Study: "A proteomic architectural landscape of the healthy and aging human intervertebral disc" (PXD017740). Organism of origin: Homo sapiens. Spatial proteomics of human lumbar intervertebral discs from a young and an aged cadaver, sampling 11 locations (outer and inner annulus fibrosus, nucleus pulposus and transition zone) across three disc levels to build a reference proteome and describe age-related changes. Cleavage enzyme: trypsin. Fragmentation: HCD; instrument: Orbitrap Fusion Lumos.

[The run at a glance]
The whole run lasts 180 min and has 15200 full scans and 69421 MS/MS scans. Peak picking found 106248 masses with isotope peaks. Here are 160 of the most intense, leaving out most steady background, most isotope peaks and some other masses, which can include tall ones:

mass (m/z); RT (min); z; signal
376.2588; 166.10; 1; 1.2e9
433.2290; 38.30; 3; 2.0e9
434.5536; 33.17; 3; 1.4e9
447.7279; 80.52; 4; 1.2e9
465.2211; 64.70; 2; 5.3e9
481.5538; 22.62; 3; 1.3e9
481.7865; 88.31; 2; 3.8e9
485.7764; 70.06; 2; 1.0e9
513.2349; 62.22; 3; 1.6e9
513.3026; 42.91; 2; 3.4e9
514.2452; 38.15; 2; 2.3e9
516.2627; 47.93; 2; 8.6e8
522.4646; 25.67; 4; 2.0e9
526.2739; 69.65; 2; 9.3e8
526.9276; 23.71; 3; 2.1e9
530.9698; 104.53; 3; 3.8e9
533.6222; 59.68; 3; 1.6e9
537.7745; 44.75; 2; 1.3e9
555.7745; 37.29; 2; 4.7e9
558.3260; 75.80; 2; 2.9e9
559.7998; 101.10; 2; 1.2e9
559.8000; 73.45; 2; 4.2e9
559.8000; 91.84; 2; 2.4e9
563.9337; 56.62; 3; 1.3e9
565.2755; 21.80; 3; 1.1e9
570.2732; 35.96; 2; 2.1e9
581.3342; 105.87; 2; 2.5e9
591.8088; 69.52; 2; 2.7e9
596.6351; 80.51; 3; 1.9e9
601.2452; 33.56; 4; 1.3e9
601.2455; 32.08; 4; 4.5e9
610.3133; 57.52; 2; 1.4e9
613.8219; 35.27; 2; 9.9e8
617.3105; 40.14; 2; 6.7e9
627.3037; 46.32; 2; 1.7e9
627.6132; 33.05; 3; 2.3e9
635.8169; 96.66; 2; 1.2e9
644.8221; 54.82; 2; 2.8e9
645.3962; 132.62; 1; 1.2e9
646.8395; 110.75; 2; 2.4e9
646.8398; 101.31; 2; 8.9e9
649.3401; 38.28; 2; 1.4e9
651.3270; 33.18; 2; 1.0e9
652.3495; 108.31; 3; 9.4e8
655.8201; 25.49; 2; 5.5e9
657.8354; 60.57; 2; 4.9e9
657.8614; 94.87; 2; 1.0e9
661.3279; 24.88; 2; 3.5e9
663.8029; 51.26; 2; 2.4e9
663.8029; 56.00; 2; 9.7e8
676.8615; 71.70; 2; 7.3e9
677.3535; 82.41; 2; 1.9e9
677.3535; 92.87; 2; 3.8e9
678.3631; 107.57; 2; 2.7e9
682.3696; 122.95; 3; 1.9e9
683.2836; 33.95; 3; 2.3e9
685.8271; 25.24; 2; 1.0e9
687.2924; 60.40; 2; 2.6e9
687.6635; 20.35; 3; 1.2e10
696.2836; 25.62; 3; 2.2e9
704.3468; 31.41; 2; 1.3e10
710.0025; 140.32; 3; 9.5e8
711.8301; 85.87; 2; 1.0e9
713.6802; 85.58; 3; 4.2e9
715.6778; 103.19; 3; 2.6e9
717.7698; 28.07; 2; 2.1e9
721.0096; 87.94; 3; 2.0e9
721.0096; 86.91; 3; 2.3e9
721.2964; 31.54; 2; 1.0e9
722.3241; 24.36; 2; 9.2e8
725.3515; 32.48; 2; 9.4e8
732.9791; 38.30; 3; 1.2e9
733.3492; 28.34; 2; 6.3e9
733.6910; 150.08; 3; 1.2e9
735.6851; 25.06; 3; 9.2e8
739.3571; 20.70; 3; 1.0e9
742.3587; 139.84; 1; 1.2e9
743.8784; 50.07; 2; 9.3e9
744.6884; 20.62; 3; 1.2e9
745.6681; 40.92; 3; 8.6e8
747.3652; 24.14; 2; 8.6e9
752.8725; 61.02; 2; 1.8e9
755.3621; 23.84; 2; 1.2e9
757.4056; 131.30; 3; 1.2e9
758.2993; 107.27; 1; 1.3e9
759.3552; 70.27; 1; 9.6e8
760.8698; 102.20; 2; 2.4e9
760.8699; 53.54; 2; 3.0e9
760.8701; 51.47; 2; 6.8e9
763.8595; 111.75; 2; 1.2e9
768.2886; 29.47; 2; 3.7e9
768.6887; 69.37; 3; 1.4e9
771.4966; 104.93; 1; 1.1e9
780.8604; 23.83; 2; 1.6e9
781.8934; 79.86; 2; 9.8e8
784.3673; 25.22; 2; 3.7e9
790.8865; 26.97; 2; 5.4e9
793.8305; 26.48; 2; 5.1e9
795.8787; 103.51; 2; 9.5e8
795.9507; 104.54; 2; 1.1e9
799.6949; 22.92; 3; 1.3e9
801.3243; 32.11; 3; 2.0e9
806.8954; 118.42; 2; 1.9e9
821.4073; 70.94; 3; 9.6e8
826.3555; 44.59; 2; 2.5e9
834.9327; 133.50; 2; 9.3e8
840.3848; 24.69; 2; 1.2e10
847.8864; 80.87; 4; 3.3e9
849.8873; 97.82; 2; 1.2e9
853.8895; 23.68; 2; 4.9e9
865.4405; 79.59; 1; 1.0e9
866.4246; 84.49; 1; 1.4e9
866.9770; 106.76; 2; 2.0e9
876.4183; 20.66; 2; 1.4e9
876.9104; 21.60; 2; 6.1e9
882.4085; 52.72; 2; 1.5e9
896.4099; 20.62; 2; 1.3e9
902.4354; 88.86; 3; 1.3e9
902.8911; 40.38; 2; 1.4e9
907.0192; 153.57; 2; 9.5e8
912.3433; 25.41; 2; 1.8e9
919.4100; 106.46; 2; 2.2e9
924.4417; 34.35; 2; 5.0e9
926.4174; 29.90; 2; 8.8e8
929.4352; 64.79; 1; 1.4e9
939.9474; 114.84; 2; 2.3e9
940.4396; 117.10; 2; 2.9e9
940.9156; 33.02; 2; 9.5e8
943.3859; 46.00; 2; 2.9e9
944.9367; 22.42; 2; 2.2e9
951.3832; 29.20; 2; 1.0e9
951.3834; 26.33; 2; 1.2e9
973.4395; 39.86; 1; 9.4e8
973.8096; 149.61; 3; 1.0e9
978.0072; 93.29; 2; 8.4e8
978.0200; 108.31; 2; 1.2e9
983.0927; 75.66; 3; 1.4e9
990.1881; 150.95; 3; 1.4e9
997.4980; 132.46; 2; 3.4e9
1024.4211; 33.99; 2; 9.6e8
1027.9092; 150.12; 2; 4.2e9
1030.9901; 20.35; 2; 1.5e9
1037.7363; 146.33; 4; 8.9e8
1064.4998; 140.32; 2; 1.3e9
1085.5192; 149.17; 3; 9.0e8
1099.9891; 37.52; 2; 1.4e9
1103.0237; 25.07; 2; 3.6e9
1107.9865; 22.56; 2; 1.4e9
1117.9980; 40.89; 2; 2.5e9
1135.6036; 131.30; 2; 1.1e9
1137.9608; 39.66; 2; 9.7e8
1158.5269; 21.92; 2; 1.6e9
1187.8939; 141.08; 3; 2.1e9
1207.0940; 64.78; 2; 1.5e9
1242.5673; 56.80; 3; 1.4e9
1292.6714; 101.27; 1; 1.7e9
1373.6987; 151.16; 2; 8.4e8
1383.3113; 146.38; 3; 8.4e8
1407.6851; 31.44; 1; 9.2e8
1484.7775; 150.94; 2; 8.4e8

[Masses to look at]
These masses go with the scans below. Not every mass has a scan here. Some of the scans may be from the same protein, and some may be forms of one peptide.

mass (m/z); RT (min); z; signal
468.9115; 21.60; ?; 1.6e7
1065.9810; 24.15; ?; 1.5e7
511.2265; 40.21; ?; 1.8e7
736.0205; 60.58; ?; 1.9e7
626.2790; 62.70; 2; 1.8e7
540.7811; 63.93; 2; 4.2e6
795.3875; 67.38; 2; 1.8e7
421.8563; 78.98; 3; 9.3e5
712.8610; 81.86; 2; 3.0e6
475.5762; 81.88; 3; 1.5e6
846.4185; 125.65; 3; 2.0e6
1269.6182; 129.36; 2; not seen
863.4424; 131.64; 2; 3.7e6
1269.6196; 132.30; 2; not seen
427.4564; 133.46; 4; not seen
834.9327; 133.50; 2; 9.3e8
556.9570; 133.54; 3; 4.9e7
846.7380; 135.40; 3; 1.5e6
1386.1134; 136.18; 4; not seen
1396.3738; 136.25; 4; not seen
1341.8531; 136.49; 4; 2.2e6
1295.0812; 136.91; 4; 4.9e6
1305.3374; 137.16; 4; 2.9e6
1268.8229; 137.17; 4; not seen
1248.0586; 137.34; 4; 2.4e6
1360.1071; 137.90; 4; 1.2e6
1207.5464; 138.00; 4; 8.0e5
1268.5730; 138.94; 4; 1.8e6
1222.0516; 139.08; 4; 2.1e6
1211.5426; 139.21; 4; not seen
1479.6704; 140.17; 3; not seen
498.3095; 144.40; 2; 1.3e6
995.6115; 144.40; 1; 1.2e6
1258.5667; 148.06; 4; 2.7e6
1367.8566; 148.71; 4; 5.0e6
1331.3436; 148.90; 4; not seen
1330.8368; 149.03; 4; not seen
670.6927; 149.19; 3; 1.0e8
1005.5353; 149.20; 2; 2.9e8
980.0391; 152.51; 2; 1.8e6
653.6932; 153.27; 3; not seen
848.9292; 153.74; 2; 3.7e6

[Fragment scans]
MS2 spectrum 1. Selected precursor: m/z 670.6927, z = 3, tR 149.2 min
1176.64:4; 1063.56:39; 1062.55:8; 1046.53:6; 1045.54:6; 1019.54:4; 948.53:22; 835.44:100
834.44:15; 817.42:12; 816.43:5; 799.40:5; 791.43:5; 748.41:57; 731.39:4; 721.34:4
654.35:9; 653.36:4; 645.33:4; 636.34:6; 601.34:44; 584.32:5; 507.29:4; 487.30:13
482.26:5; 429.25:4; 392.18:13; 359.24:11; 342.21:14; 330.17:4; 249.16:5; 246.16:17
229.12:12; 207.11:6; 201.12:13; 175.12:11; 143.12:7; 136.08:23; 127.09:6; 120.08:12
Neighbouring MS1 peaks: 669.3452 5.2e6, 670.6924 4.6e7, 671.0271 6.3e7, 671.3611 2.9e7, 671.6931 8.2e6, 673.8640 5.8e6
ID: GLK[Carbamyl]SLEYLDLSFNQIAR (prob. 85%); alternatively [Carbamyl]-GLKSLEYLDLSFNQIAR (prob. 5%)
Positional isomers that this scan does not fully resolve.
Source protein: Lumican (LUM, P51884)
Explained peaks, taking the likeliest candidate:
- 120.08: imm. F
- 136.08: imm. Y
- 143.12: a2
- 175.12: y1
- 201.12: internal SL
- 229.12: internal LD
- 246.16: y2
- 330.17: internal SLE
- 342.21: b3
- 359.24: y3
- 392.18: internal YLD
- 429.25: b4
- 487.30: y4
- 584.32: y5-NH3
- 601.34: y5
- 653.36: b6-H2O
- 654.35: b6-NH3
- 731.39: y6-NH3
- 748.41: y6
- 816.43: b7-H2O
- 834.44: b7
- 835.44: y7
- 948.53: y8
- 1046.53: y9-NH3
- 1062.55: b9
- 1063.56: y9
- 1176.64: y10

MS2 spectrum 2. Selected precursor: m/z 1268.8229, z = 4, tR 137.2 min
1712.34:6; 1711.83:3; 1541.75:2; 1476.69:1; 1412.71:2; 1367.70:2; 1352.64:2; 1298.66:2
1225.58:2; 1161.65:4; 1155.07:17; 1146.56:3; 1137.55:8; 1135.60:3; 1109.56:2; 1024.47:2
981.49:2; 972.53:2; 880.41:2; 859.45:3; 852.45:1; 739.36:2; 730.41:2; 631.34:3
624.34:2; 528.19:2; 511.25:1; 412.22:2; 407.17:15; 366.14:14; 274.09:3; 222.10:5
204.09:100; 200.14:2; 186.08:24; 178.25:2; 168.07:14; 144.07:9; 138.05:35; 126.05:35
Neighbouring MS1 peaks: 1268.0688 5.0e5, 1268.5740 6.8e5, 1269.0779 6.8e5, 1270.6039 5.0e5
ID: none found

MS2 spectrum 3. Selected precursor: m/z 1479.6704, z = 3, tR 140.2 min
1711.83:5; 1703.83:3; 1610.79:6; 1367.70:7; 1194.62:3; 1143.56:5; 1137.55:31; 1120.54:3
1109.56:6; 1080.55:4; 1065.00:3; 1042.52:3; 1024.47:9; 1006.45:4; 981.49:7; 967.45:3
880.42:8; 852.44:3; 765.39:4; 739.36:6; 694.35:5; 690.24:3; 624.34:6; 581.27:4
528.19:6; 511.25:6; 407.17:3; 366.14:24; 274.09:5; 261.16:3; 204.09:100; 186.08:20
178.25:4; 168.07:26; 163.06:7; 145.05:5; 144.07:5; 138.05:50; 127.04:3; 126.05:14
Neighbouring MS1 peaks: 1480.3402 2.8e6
ID: no confident match

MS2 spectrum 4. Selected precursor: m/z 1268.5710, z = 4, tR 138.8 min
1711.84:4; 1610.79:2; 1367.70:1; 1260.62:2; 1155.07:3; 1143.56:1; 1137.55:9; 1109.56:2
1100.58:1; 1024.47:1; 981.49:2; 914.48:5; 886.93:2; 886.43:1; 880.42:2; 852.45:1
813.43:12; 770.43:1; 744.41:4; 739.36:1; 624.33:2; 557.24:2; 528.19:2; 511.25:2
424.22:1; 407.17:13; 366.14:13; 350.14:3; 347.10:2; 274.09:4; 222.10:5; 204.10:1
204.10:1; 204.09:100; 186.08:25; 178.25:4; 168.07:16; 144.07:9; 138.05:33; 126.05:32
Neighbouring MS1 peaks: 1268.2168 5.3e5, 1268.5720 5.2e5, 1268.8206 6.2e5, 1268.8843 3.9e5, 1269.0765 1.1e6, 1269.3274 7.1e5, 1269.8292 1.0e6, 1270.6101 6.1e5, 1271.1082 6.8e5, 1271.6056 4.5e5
ID: unidentified

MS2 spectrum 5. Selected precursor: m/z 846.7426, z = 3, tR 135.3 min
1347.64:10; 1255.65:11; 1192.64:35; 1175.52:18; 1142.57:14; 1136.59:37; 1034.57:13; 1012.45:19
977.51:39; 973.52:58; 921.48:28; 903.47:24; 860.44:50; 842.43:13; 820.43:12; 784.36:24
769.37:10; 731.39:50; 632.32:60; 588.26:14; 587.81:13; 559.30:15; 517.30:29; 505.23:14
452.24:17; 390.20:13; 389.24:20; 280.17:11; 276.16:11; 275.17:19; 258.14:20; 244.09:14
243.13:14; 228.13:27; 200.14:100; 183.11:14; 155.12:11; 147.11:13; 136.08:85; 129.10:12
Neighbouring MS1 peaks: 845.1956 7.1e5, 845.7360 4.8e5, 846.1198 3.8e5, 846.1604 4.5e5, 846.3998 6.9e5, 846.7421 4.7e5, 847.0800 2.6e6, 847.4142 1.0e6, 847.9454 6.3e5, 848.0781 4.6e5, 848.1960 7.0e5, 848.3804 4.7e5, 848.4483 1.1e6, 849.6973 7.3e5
ID: NIPTVN[Deamidated]ENLENYYLEVN[Deamidated]QLEK (prob. 75%); alternatively NIPTVNEN[Deamidated]LENYYLEVN[Deamidated]QLEK (prob. 5%); alternatively N[Deamidated]IPTVNENLENYYLEVN[Deamidated]QLEK (prob. 5%); alternatively something unlisted (prob. 15%)
Positional isomers that this scan does not fully resolve.
Source protein: Lumican (LUM, P51884)
Explained peaks, taking the likeliest candidate:
- 129.10: y1-H2O
- 136.08: imm. Y
- 147.11: y1
- 200.14: a2
- 228.13: b2
- 243.13: internal LE
- 244.09: internal EN
- 258.14: y2-H2O
- 276.16: y2
- 389.24: y3
- 517.30: y4
- 632.32: y5
- 731.39: y6
- 769.37: b7
- 842.43: y7-H2O
- 860.44: y7
- 973.52: y8
- 1136.59: y9

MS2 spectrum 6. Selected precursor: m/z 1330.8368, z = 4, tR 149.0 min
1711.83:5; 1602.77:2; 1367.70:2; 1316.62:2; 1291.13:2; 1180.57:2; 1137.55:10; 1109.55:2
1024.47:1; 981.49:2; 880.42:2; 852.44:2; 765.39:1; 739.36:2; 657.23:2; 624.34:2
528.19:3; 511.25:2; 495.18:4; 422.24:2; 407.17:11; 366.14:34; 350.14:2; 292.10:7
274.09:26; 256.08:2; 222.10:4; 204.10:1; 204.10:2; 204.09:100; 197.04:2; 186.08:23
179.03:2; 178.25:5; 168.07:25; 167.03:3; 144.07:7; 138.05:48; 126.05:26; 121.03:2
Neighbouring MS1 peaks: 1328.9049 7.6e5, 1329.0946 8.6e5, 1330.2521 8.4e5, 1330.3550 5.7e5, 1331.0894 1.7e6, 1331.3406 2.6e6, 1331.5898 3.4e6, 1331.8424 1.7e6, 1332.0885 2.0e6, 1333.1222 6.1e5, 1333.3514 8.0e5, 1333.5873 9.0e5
ID: no peptide assigned

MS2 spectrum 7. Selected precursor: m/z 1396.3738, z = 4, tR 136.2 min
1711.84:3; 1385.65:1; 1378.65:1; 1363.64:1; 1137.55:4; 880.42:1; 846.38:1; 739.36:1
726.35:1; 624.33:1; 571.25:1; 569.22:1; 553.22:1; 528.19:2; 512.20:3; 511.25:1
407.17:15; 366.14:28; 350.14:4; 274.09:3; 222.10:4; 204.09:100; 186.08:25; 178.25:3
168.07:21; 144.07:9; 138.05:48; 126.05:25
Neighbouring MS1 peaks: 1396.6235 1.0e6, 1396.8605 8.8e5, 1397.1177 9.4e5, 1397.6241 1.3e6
ID: none found

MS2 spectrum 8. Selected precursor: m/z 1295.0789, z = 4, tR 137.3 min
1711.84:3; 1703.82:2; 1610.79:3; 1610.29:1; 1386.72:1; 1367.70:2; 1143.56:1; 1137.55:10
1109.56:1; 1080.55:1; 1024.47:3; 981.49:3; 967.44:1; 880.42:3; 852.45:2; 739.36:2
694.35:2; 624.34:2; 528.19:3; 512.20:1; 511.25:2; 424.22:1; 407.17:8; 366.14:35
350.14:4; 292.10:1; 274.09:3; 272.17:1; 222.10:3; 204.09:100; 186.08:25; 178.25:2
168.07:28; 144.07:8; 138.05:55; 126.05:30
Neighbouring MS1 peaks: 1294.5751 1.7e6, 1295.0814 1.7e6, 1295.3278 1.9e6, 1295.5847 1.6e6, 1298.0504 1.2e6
ID: LSHNELADSGIPGNSFNVSSLVELDLSYNK, glycosylated (about 1956 Da of glycan, composition uncertain), taking the precursor as the M+2 isotope peak (prob. 90%)
Source protein: Lumican (LUM, P51884)
Explained peaks:
- 138.05: HexNAc fragment oxonium
- 144.07: HexNAc fragment oxonium
- 168.07: HexNAc-2H2O oxonium
- 186.08: HexNAc-H2O oxonium
- 204.09: HexNAc oxonium
- 366.14: HexHexNAc oxonium
- 424.22: y3
- 511.25: y4
- 512.20: HexHexNAcFuc oxonium
- 528.19: Hex2HexNAc oxonium
- 624.34: y5
- 694.35: b6
- 739.36: y6
- 852.45: y7
- 880.42: b8
- 967.44: b9
- 981.49: y8
- 1024.47: b10
- 1080.55: y9
- 1109.56: a11
- 1137.55: b11
- 1367.70: y12
- 1610.29: Y0++
- 1610.79: Y0++ isotope
- 1711.84: Y1++

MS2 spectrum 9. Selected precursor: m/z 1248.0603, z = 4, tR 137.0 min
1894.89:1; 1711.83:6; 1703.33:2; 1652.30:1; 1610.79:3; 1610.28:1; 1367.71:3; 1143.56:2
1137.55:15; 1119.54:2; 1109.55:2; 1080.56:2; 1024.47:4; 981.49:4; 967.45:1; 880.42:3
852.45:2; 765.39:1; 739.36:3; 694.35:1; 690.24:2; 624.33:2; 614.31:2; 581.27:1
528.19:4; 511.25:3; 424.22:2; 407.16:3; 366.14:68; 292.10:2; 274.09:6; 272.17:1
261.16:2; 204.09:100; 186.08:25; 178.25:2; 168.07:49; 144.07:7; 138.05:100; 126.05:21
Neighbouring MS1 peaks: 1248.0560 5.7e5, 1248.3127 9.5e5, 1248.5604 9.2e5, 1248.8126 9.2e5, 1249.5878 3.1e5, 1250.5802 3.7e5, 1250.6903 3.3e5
ID: unknown

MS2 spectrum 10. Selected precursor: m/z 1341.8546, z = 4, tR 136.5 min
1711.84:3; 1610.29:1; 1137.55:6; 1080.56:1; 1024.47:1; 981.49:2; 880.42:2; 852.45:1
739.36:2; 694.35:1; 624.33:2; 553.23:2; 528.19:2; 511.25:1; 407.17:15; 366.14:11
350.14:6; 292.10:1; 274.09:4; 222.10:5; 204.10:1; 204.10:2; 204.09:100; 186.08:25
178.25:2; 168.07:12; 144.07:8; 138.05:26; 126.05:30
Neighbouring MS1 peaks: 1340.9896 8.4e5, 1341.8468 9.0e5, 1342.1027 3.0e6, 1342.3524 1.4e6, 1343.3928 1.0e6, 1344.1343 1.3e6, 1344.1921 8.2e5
ID: LSHNELADSGIPGNSFNVSSLVELDLSYNK, glycosylated (about 2143 Da of glycan, composition uncertain), taking the precursor as the M+2 isotope peak (prob. 90%)
Source protein: Lumican (LUM, P51884)
Explained peaks:
- 138.05: HexNAc fragment oxonium
- 144.07: HexNAc fragment oxonium
- 168.07: HexNAc-2H2O oxonium
- 186.08: HexNAc-H2O oxonium
- 204.09: HexNAc oxonium
- 366.14: HexHexNAc oxonium
- 511.25: y4
- 528.19: Hex2HexNAc oxonium
- 624.33: y5
- 694.35: b6
- 739.36: y6
- 852.45: y7
- 880.42: b8
- 981.49: y8
- 1024.47: b10
- 1080.56: y9
- 1137.55: b11
- 1610.29: Y0++
- 1711.84: Y1++

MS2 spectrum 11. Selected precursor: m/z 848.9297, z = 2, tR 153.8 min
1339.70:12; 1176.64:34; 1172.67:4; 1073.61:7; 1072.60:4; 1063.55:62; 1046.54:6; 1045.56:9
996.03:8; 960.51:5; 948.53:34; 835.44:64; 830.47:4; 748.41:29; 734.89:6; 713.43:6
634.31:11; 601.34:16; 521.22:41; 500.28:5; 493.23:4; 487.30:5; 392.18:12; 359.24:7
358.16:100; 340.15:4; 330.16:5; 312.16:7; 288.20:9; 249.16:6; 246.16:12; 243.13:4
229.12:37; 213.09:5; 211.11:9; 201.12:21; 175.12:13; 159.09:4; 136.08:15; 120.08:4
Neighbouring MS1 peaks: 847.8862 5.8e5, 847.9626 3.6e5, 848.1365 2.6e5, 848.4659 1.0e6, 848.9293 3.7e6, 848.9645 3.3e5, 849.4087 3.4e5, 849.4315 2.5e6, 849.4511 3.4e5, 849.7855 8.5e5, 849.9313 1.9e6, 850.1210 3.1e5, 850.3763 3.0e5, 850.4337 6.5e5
Against scan 1, the neutral mass is about 313.21 Da lighter. The peaks in common include that scan's y3, y4, y5, y6, y7, y8, y9 and y10. Moved by the same mass: scan 1's b7 to 521.22 (b4 here).
ID: [Formyl]-SLEYLDLSFNQIAR (prob. 85%); alternatively something unlisted (prob. 15%)
Source protein: Lumican (LUM, P51884)
Explained peaks:
- 120.08: imm. F
- 136.08: imm. Y
- 175.12: y1
- 201.12: a2
- 211.11: b2-H2O
- 229.12: b2
- 243.13: internal LE
- 246.16: y2
- 330.16: a3
- 340.15: b3-H2O
- 358.16: b3
- 359.24: y3
- 392.18: internal YLD
- 487.30: y4
- 493.23: a4
- 521.22: b4
- 601.34: y5
- 634.31: b5
- 748.41: y6
- 835.44: y7
- 948.53: y8
- 1063.55: y9
- 1176.64: y10
- 1339.70: y11

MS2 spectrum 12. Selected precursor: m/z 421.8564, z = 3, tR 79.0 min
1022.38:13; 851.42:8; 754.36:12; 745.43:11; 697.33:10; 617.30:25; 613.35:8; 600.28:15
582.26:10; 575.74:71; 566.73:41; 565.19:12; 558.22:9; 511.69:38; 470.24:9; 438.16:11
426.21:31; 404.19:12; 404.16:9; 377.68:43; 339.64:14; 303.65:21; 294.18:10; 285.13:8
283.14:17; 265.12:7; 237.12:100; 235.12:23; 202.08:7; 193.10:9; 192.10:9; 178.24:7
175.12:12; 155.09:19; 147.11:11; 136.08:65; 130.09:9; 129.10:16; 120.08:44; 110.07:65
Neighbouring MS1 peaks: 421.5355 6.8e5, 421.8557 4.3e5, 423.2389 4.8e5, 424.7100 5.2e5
ID: ISNIPDEYFK, carrying a calcium ion in place of two protons (+37.947 Da) at an undetermined site (prob. 40%); alternatively something unlisted (prob. 60%)
Source protein: Lumican (LUM, P51884), if the peptide is right
Explained peaks:
- 120.08: imm. F
- 129.10: y1-H2O
- 130.09: y1-NH3
- 136.08: imm. Y
- 147.11: y1
- 285.13: y4-NH3++
- 294.18: y2
- 566.73: y9-H2O++
- 575.74: y9++

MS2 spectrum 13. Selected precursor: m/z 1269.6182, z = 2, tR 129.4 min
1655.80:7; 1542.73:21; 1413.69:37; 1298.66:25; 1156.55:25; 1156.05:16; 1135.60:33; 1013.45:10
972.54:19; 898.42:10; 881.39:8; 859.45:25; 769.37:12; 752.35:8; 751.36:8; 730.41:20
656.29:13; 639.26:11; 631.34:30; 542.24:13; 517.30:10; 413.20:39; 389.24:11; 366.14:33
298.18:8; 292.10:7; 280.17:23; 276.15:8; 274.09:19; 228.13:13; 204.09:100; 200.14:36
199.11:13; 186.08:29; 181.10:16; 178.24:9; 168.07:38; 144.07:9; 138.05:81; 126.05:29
ID: NIPTVN[Deamidated]ENLEN[Deamidated]YYLEVNQLEK (prob. 85%); alternatively something unlisted (prob. 15%)
Source protein: Lumican (LUM, P51884)
Explained peaks:
- 200.14: a2
- 228.13: b2
- 276.15: y2
- 280.17: internal PTV-H2O
- 298.18: internal PTV
- 389.24: y3
- 413.20: internal PTVN[Deamidated]
- 517.30: y4
- 542.24: internal PTVN[Deamidated]E
- 631.34: y5
- 656.29: internal PTVN[Deamidated]EN
- 730.41: y6
- 751.36: b7-H2O
- 752.35: b7-NH3
- 769.37: b7
- 859.45: y7
- 972.54: y8
- 1135.60: y9
- 1156.05: y19++
- 1156.55: y19++ isotope
- 1298.66: y10
- 1413.69: y11
- 1542.73: y12
- 1655.80: y13

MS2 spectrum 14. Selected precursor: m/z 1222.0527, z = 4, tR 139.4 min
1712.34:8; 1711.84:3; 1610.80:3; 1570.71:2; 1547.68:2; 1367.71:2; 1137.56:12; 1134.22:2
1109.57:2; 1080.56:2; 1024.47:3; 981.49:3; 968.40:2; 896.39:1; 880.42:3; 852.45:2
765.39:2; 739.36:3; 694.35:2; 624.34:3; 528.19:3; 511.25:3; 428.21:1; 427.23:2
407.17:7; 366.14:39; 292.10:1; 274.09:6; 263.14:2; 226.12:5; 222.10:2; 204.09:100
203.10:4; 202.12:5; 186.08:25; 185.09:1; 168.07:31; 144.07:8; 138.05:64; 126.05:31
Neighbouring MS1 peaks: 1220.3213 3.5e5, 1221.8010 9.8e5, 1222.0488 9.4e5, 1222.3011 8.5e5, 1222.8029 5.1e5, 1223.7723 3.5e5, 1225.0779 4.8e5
ID: no reliable match

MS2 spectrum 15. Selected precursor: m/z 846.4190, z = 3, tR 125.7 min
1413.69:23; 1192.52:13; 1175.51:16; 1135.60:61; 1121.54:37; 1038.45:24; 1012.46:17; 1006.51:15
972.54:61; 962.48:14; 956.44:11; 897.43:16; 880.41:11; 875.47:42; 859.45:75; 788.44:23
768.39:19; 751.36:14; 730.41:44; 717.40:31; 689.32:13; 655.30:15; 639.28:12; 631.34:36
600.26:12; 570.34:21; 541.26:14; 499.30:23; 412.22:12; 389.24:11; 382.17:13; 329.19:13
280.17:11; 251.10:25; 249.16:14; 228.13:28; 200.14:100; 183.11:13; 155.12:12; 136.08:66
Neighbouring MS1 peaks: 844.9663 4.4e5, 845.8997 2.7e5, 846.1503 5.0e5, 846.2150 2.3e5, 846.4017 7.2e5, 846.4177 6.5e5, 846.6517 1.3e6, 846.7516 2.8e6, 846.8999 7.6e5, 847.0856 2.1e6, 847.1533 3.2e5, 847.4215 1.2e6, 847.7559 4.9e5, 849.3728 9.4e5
Relative to scan 13, the neutral mass is about 0.99 Da lighter. The peaks in common include scan 13's b2, y3, y5, y6, y7, y8, y9 and y11. Moved by the same mass: that scan's b7 to 768.39.
ID: NIPTVNENLEN[Deamidated]YYLEVNQLEK (prob. 80%); alternatively NIPTVNEN[Deamidated]LENYYLEVNQLEK (prob. 5%); alternatively something unlisted (prob. 15%)
Positional isomers that this scan does not fully resolve.
Source protein: Lumican (LUM, P51884)
Explained peaks, taking the likeliest candidate:
- 136.08: imm. Y
- 200.14: a2
- 228.13: b2
- 389.24: y3
- 412.22: internal PTVN
- 541.26: internal PTVNE
- 631.34: y5
- 655.30: internal PTVNEN
- 730.41: y6
- 751.36: b7-NH3
- 768.39: b7
- 859.45: y7
- 972.54: y8
- 1135.60: y9
- 1413.69: y11

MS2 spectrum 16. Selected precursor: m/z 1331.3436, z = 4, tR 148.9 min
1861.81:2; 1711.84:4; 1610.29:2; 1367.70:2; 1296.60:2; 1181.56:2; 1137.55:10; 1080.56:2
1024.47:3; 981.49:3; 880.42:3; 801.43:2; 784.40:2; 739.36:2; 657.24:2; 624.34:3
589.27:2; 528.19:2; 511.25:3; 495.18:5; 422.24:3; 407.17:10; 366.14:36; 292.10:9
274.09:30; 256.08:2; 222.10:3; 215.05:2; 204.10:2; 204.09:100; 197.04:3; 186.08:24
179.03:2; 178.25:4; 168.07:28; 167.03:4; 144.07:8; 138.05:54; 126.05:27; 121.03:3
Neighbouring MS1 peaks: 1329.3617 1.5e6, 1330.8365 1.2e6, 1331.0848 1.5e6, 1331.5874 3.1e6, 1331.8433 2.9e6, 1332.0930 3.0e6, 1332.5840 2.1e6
ID: LSHNELADSGIPGNSFNVSSLVELDLSYNK plus an N-glycan near 2102 Da; its composition is open, taking the precursor as the M+1 isotope peak (prob. 90%)
Source protein: Lumican (LUM, P51884)
Explained peaks:
- 138.05: HexNAc fragment oxonium
- 144.07: HexNAc fragment oxonium
- 168.07: HexNAc-2H2O oxonium
- 186.08: HexNAc-H2O oxonium
- 204.09: HexNAc oxonium
- 366.14: HexHexNAc oxonium
- 511.25: y4
- 528.19: Hex2HexNAc oxonium
- 624.34: y5
- 739.36: y6
- 880.42: b8
- 981.49: y8
- 1024.47: b10
- 1080.56: y9
- 1137.55: b11
- 1367.70: y12
- 1610.29: Y0++
- 1711.84: Y1++

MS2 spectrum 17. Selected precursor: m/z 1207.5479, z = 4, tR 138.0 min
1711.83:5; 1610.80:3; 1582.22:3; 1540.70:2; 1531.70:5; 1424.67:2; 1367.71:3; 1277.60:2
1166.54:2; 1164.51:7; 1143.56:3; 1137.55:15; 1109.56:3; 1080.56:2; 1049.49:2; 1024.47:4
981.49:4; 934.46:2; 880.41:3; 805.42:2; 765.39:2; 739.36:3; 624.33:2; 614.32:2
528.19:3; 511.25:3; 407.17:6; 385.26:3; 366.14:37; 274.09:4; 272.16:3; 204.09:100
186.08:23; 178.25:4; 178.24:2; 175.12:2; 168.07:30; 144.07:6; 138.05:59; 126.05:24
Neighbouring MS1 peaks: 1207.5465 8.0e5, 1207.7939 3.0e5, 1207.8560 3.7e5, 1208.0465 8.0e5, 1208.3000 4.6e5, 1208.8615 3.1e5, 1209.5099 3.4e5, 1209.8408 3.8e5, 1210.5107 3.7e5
ID: no peptide assigned

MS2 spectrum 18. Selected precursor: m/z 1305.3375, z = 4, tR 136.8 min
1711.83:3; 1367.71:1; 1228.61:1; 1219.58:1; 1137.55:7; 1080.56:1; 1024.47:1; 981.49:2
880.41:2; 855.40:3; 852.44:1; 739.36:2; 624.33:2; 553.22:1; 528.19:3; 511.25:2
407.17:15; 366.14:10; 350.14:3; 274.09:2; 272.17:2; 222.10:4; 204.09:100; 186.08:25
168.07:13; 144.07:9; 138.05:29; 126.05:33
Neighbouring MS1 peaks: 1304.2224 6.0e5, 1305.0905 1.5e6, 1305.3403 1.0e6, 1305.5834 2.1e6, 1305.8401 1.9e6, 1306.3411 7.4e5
ID: not identified

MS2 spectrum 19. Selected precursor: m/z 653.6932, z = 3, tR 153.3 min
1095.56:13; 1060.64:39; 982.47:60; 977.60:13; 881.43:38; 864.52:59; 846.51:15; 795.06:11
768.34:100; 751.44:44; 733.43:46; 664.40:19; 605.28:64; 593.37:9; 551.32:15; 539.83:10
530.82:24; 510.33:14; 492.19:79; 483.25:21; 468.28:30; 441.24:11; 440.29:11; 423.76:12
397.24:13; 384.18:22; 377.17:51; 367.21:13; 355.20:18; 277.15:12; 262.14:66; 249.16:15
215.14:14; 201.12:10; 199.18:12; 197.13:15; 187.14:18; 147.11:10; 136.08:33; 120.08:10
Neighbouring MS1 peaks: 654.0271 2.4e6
ID: LPSGLPVSLLTLYLDN[Deamidated]N[Deamidated]K (prob. 98%)
Source protein: Lumican (LUM, P51884)
Explained peaks:
- 136.08: imm. Y
- 147.11: y1
- 187.14: internal LT-CO
- 197.13: internal PV
- 201.12: internal SL
- 215.14: internal LT
- 249.16: internal LY-CO
- 262.14: y2
- 277.15: internal LY
- 355.20: b4
- 377.17: y3
- 397.24: internal LPVS
- 440.29: a5
- 468.28: b5
- 492.19: y4
- 510.33: internal PVSLL
- 551.32: internal PSGLPV
- 605.28: y5
- 664.40: b7
- 733.43: b8-H2O
- 751.44: b8
- 768.34: y6
- 846.51: b9-H2O
- 864.52: b9
- 881.43: y7
- 977.60: b10
- 982.47: y8
- 1060.64: b11-H2O
- 1095.56: y9

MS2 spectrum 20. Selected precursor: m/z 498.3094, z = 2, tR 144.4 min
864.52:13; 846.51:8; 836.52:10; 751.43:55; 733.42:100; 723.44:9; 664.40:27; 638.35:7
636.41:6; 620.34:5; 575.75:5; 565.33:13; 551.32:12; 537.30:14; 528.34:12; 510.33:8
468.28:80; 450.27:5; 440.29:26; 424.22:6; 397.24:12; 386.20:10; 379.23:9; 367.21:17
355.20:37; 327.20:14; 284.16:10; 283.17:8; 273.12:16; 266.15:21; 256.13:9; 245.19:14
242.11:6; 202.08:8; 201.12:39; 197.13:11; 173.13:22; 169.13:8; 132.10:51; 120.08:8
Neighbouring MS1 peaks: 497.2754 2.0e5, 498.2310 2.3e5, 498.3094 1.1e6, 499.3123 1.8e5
Compared with scan 19, this peptide measures about 963.45 Da lighter. Recurring here: that scan's b4, b5, b7, b8 and b9. Shifted by that mass: that scan's y9 to 132.10 (y1 here).
ID: LPSGLPVSLL (prob. 95%)
Source protein: Lumican (LUM, P51884)
Explained peaks:
- 132.10: y1
- 169.13: internal PV-CO
- 173.13: internal SL-CO
- 197.13: internal PV
- 201.12: internal SL
- 242.11: internal PSG
- 245.19: y2
- 266.15: internal PVS-H2O
- 284.16: internal PVS
- 327.20: a4
- 355.20: b4
- 397.24: internal LPVS
- 440.29: a5
- 450.27: b5-H2O
- 468.28: b5
- 510.33: y5-H2O
- 528.34: y5
- 551.32: internal PSGLPV
- 565.33: b6
- 636.41: a7
- 664.40: b7
- 723.44: a8
- 733.42: b8-H2O
- 751.43: b8
- 836.52: a9
- 846.51: b9-H2O
- 864.52: b9

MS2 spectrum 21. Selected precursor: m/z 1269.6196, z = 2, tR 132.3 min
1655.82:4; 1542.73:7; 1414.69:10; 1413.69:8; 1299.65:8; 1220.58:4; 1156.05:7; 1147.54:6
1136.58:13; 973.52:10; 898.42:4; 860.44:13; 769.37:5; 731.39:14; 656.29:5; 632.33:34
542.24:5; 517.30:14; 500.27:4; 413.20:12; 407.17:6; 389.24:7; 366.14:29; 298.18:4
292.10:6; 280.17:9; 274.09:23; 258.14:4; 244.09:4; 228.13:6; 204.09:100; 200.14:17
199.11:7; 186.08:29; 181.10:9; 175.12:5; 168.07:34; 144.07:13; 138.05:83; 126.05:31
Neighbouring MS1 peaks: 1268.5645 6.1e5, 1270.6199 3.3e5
Same precursor as scan 13, but 3 min later. A modification may sit on another residue here, which would move the fragments between the two sites. The peaks in common include that scan's b2, b7, y3, y4, y11, y12, y13 and y19++.
ID: NIPTVN[Deamidated]ENLENYYLEVN[Deamidated]QLEK (prob. 80%); alternatively NIPTVNEN[Deamidated]LENYYLEVN[Deamidated]QLEK (prob. 5%); alternatively something unlisted (prob. 15%)
Positional isomers that this scan does not fully resolve.
Source protein: Lumican (LUM, P51884)
Explained peaks, taking the likeliest candidate:
- 200.14: a2
- 228.13: b2
- 258.14: y2-H2O
- 280.17: internal PTV-H2O
- 298.18: internal PTV
- 389.24: y3
- 413.20: internal PTVN[Deamidated]
- 500.27: y4-NH3
- 517.30: y4
- 542.24: internal PTVN[Deamidated]E
- 632.33: y5
- 656.29: internal PTVN[Deamidated]EN
- 731.39: y6
- 769.37: b7
- 860.44: y7
- 973.52: y8
- 1136.58: y9
- 1147.54: y19-NH3++
- 1156.05: y19++
- 1299.65: y10
- 1413.69: y11
- 1414.69: y11 isotope
- 1542.73: y12
- 1655.82: y13

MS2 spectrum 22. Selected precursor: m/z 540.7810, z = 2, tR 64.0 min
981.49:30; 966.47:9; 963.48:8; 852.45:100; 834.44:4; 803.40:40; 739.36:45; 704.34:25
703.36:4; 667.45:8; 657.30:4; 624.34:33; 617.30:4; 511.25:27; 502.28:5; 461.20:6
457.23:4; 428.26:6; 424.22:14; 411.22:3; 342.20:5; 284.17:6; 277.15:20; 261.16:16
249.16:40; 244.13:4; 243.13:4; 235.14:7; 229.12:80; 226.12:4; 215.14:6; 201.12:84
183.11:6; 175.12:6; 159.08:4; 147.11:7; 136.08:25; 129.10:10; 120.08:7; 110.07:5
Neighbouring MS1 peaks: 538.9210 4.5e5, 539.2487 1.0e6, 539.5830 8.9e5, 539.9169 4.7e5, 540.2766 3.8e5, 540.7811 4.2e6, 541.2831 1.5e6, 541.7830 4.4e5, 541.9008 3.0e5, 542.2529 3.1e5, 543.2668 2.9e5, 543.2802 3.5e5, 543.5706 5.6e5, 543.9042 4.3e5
ID: VELDLSYNK (prob. 99%)
Source protein: Lumican (LUM, P51884)
Explained peaks:
- 129.10: y1-H2O
- 136.08: imm. Y
- 147.11: y1
- 201.12: a2
- 215.14: internal EL-CO
- 229.12: b2
- 243.13: internal EL
- 244.13: y2-NH3
- 261.16: y2
- 342.20: b3
- 424.22: y3
- 457.23: b4
- 511.25: y4
- 624.34: y5
- 739.36: y6
- 834.44: y7-H2O
- 852.45: y7
- 963.48: y8-H2O
- 981.49: y8

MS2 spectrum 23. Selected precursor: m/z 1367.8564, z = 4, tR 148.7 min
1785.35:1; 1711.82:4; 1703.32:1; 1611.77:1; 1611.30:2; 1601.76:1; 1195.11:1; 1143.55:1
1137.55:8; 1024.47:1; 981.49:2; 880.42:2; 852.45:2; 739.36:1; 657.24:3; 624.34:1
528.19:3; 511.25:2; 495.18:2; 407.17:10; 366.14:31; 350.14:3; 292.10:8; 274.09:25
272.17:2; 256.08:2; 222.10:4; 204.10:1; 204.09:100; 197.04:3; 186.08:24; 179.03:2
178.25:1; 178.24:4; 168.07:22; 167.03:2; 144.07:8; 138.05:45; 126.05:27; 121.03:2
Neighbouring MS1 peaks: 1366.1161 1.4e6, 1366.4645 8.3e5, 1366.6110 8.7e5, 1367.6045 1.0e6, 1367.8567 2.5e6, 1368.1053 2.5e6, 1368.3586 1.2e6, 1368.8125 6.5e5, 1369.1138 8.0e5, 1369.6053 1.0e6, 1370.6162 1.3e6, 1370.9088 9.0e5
ID: no peptide assigned

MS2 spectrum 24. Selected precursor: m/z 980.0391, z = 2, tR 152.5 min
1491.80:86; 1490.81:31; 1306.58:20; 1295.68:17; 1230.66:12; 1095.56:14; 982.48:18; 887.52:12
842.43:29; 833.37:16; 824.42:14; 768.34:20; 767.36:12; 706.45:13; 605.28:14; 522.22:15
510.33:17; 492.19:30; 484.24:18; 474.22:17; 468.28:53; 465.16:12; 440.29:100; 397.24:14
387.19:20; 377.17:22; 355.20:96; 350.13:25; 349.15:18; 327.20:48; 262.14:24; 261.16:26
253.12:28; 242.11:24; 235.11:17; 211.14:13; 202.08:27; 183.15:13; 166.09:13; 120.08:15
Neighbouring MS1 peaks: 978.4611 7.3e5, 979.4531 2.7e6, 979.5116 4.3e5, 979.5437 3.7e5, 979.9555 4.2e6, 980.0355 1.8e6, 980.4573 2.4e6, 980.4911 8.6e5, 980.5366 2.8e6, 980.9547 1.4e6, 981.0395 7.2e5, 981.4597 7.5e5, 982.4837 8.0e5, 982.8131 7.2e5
The same neutral mass as scan 19, at another charge. The peaks in common include that scan's b5, y2, y3, y4, y5, y6, y8 and y9.
ID: LPSGLPVSLLTLYLDN[Deamidated]N[Deamidated]K (prob. 99%)
Source protein: Lumican (LUM, P51884)
Explained peaks:
- 183.15: a2
- 211.14: b2
- 242.11: internal PSG
- 262.14: y2
- 327.20: a4
- 355.20: b4
- 377.17: y3
- 397.24: internal LPVS
- 440.29: a5
- 468.28: b5
- 492.19: y4
- 510.33: internal PVSLL
- 605.28: y5
- 768.34: y6
- 982.48: y8
- 1095.56: y9
- 1295.68: y11
- 1491.80: y13

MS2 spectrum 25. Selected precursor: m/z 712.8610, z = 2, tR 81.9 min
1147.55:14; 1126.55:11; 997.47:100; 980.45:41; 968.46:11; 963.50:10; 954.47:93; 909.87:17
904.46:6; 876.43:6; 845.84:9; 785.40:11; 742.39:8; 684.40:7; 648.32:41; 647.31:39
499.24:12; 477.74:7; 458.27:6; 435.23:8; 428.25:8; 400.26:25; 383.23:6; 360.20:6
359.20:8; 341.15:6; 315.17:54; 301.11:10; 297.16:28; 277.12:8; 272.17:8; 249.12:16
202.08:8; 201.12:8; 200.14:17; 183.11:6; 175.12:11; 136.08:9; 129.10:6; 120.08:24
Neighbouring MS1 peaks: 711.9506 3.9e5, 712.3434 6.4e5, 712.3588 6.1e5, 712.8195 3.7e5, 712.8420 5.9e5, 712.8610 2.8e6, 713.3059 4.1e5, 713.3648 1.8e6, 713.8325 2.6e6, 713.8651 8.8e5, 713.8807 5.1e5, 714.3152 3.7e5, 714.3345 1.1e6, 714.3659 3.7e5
ID: ISNIPDEYFK[Carbamyl]R (prob. 90%)
Source protein: Lumican (LUM, P51884)
Explained peaks:
- 120.08: imm. F
- 136.08: imm. Y
- 175.12: y1
- 183.11: b2-H2O
- 201.12: b2
- 202.08: internal SN
- 297.16: b3-H2O
- 315.17: b3
- 400.26: a4
- 428.25: b4
- 499.24: y7++
- 647.31: y10-H2O++
- 785.40: y5
- 980.45: y7-NH3
- 997.47: y7

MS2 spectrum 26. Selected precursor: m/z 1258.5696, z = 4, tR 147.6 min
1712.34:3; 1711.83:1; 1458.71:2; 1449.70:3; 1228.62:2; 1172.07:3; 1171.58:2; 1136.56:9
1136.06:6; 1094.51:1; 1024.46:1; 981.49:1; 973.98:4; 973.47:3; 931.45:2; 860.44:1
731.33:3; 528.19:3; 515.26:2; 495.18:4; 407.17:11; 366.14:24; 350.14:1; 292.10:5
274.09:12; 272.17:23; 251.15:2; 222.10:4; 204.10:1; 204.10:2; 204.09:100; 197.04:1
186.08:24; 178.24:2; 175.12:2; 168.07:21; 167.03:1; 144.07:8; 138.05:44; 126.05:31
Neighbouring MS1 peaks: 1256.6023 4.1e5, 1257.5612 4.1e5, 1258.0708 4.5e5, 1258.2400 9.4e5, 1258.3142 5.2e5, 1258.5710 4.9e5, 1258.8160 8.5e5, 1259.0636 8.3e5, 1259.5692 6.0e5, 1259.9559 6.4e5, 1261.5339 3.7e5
ID: not identified

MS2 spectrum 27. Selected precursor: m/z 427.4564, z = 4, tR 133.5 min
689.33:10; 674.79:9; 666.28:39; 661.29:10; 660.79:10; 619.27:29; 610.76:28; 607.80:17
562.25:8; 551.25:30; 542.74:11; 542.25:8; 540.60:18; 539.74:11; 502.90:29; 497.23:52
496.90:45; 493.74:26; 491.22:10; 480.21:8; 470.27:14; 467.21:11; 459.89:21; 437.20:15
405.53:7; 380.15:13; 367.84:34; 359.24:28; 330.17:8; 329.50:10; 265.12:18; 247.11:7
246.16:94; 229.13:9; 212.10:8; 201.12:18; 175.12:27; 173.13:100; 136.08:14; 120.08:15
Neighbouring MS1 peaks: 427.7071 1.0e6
ID: no confident match

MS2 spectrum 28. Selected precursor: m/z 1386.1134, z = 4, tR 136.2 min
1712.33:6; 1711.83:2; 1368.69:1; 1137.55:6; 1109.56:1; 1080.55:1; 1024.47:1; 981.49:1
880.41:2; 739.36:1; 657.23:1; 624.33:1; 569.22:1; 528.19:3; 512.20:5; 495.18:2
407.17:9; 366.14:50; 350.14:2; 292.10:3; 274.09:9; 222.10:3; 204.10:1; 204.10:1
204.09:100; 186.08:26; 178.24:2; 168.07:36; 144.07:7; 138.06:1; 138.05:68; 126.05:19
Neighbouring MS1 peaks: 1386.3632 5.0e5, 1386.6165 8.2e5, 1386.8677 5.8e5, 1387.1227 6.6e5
ID: no peptide assigned

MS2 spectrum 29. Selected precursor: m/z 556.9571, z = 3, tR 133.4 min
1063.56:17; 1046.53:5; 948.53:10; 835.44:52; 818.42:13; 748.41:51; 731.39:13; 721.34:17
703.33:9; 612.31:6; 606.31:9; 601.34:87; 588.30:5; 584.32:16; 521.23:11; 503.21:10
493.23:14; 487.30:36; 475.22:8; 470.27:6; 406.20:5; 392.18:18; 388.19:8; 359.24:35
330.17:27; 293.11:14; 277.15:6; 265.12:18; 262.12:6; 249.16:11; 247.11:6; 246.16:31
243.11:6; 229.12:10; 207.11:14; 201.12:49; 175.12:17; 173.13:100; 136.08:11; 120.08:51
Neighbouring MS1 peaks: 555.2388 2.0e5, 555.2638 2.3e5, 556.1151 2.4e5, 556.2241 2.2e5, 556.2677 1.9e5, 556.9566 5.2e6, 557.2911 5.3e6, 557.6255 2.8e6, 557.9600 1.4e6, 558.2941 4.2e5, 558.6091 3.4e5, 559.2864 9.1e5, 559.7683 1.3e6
Against scan 11, the neutral mass is about 28.00 Da lighter. The peaks in common include that scan's y2, y3, y4, y5, y6, y7, y8 and y9. Shifted by that mass: scan 11's b2 to 201.12, b3 to 330.17, b4 to 493.23, b5 to 606.31.
ID: SLEYLDLSFNQIAR (prob. 99%)
Source protein: Lumican (LUM, P51884)
Explained peaks:
- 120.08: imm. F
- 136.08: imm. Y
- 173.13: a2
- 175.12: y1
- 201.12: b2
- 229.12: internal LD
- 243.11: internal NQ
- 246.16: y2
- 249.16: internal YL-CO
- 262.12: internal FN
- 265.12: internal EY-CO
- 277.15: internal YL
- 293.11: internal EY
- 330.17: b3
- 359.24: y3
- 388.19: internal LEY-H2O
- 392.18: internal YLD
- 406.20: internal LEY
- 470.27: y4-NH3
- 475.22: b4-H2O
- 487.30: y4
- 493.23: b4
- 521.23: internal EYLD
- 584.32: y5-NH3
- 588.30: b5-H2O
- 601.34: y5
- 606.31: b5
- 703.33: b6-H2O
- 721.34: b6
- 731.39: y6-NH3
- 748.41: y6
- 818.42: y7-NH3
- 835.44: y7
- 948.53: y8
- 1046.53: y9-NH3
- 1063.56: y9

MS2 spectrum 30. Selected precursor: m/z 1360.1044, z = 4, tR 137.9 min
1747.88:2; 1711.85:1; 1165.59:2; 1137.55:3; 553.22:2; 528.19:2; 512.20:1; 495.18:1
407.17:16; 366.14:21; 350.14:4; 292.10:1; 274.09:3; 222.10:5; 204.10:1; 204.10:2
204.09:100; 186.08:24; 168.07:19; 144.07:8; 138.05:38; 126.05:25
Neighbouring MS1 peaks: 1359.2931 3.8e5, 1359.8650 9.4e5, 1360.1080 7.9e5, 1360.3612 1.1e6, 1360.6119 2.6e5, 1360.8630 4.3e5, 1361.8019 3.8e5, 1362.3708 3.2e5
ID: no peptide assigned

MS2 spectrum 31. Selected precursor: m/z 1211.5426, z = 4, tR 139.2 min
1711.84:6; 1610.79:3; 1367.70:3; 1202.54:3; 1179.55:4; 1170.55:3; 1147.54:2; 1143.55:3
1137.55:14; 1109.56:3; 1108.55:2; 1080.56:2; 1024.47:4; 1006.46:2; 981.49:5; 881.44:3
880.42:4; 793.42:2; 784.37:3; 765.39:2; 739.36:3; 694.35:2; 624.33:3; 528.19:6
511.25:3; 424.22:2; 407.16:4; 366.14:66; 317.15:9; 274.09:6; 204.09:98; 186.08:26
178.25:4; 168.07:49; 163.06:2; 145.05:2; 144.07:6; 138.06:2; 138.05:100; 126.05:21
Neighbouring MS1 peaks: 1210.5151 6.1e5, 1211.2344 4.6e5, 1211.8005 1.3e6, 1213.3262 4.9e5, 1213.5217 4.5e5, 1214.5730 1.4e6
ID: no confident match

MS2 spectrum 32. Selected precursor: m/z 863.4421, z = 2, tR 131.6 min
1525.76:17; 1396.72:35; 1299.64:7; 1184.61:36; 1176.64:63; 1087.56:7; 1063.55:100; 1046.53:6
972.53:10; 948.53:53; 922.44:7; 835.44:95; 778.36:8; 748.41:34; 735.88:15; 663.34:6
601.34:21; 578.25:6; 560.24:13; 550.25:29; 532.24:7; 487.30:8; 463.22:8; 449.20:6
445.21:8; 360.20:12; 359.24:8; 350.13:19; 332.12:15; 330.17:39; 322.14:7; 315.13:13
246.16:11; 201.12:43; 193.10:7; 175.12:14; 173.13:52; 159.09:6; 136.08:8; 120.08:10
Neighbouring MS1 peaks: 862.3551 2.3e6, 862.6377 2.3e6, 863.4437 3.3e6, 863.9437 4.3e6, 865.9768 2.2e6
ID: not identified

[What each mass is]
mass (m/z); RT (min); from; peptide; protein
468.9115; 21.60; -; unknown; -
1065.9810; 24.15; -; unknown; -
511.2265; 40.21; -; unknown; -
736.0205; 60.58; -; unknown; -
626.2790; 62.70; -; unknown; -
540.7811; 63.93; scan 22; VELDLSYNK; LUM
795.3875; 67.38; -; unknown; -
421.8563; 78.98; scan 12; ISNIPDEYFK, carrying a calcium ion in place of two protons (+37.947 Da) at an undetermined site (only a guess); LUM, if the peptide is right
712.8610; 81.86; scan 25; ISNIPDEYFK[Carbamyl]R; LUM
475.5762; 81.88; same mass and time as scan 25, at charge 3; ISNIPDEYFK[Carbamyl]R; LUM
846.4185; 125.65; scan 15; NIPTVNENLEN[Deamidated]YYLEVNQLEK (site uncertain); LUM
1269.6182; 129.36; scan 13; NIPTVN[Deamidated]ENLEN[Deamidated]YYLEVNQLEK; LUM
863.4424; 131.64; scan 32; unknown; -
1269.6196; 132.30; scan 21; NIPTVN[Deamidated]ENLENYYLEVN[Deamidated]QLEK (site uncertain); LUM
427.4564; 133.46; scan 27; unknown; -
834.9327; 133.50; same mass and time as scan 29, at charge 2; SLEYLDLSFNQIAR; LUM
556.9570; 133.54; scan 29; SLEYLDLSFNQIAR; LUM
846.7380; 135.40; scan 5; NIPTVN[Deamidated]ENLENYYLEVN[Deamidated]QLEK (site uncertain); LUM
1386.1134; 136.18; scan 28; unknown; -
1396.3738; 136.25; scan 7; unknown; -
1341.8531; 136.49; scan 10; LSHNELADSGIPGNSFNVSSLVELDLSYNK with an N-glycan of about 2143 Da, composition not settled, taking the precursor as the M+2 isotope peak; LUM
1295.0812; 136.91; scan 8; LSHNELADSGIPGNSFNVSSLVELDLSYNK carrying about 1956 Da of N-glycan of unsettled composition, taking the precursor as the M+2 isotope peak; LUM
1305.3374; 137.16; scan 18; unknown; -
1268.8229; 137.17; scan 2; unknown; -
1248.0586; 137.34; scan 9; unknown; -
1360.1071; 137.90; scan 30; unknown; -
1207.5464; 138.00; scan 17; unknown; -
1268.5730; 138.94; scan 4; unknown; -
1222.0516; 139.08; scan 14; unknown; -
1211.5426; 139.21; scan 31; unknown; -
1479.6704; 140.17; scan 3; unknown; -
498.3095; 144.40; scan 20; LPSGLPVSLL; LUM
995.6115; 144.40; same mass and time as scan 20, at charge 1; LPSGLPVSLL; LUM
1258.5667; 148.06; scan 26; unknown; -
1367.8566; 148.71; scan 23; unknown; -
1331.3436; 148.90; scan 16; LSHNELADSGIPGNSFNVSSLVELDLSYNK with an N-glycan of about 2102 Da, composition not settled, taking the precursor as the M+1 isotope peak; LUM
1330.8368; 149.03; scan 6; unknown; -
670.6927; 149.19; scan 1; GLK[Carbamyl]SLEYLDLSFNQIAR (site uncertain); LUM
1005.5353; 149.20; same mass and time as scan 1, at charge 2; GLK[Carbamyl]SLEYLDLSFNQIAR (site uncertain); LUM
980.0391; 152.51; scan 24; LPSGLPVSLLTLYLDN[Deamidated]N[Deamidated]K; LUM
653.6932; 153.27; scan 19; LPSGLPVSLLTLYLDN[Deamidated]N[Deamidated]K; LUM
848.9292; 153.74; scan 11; [Formyl]-SLEYLDLSFNQIAR; LUM

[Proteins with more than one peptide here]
- Scans 1, 5, 8, 10, 11, 13, 15, 16, 19, 20, 21, 22, 24, 25 and 29: 8 peptides of Lumican (LUM, P51884). These scans cover residues 182-227, 236-265 and 268-288 of its 338 residues. Scan 12 may belong here too.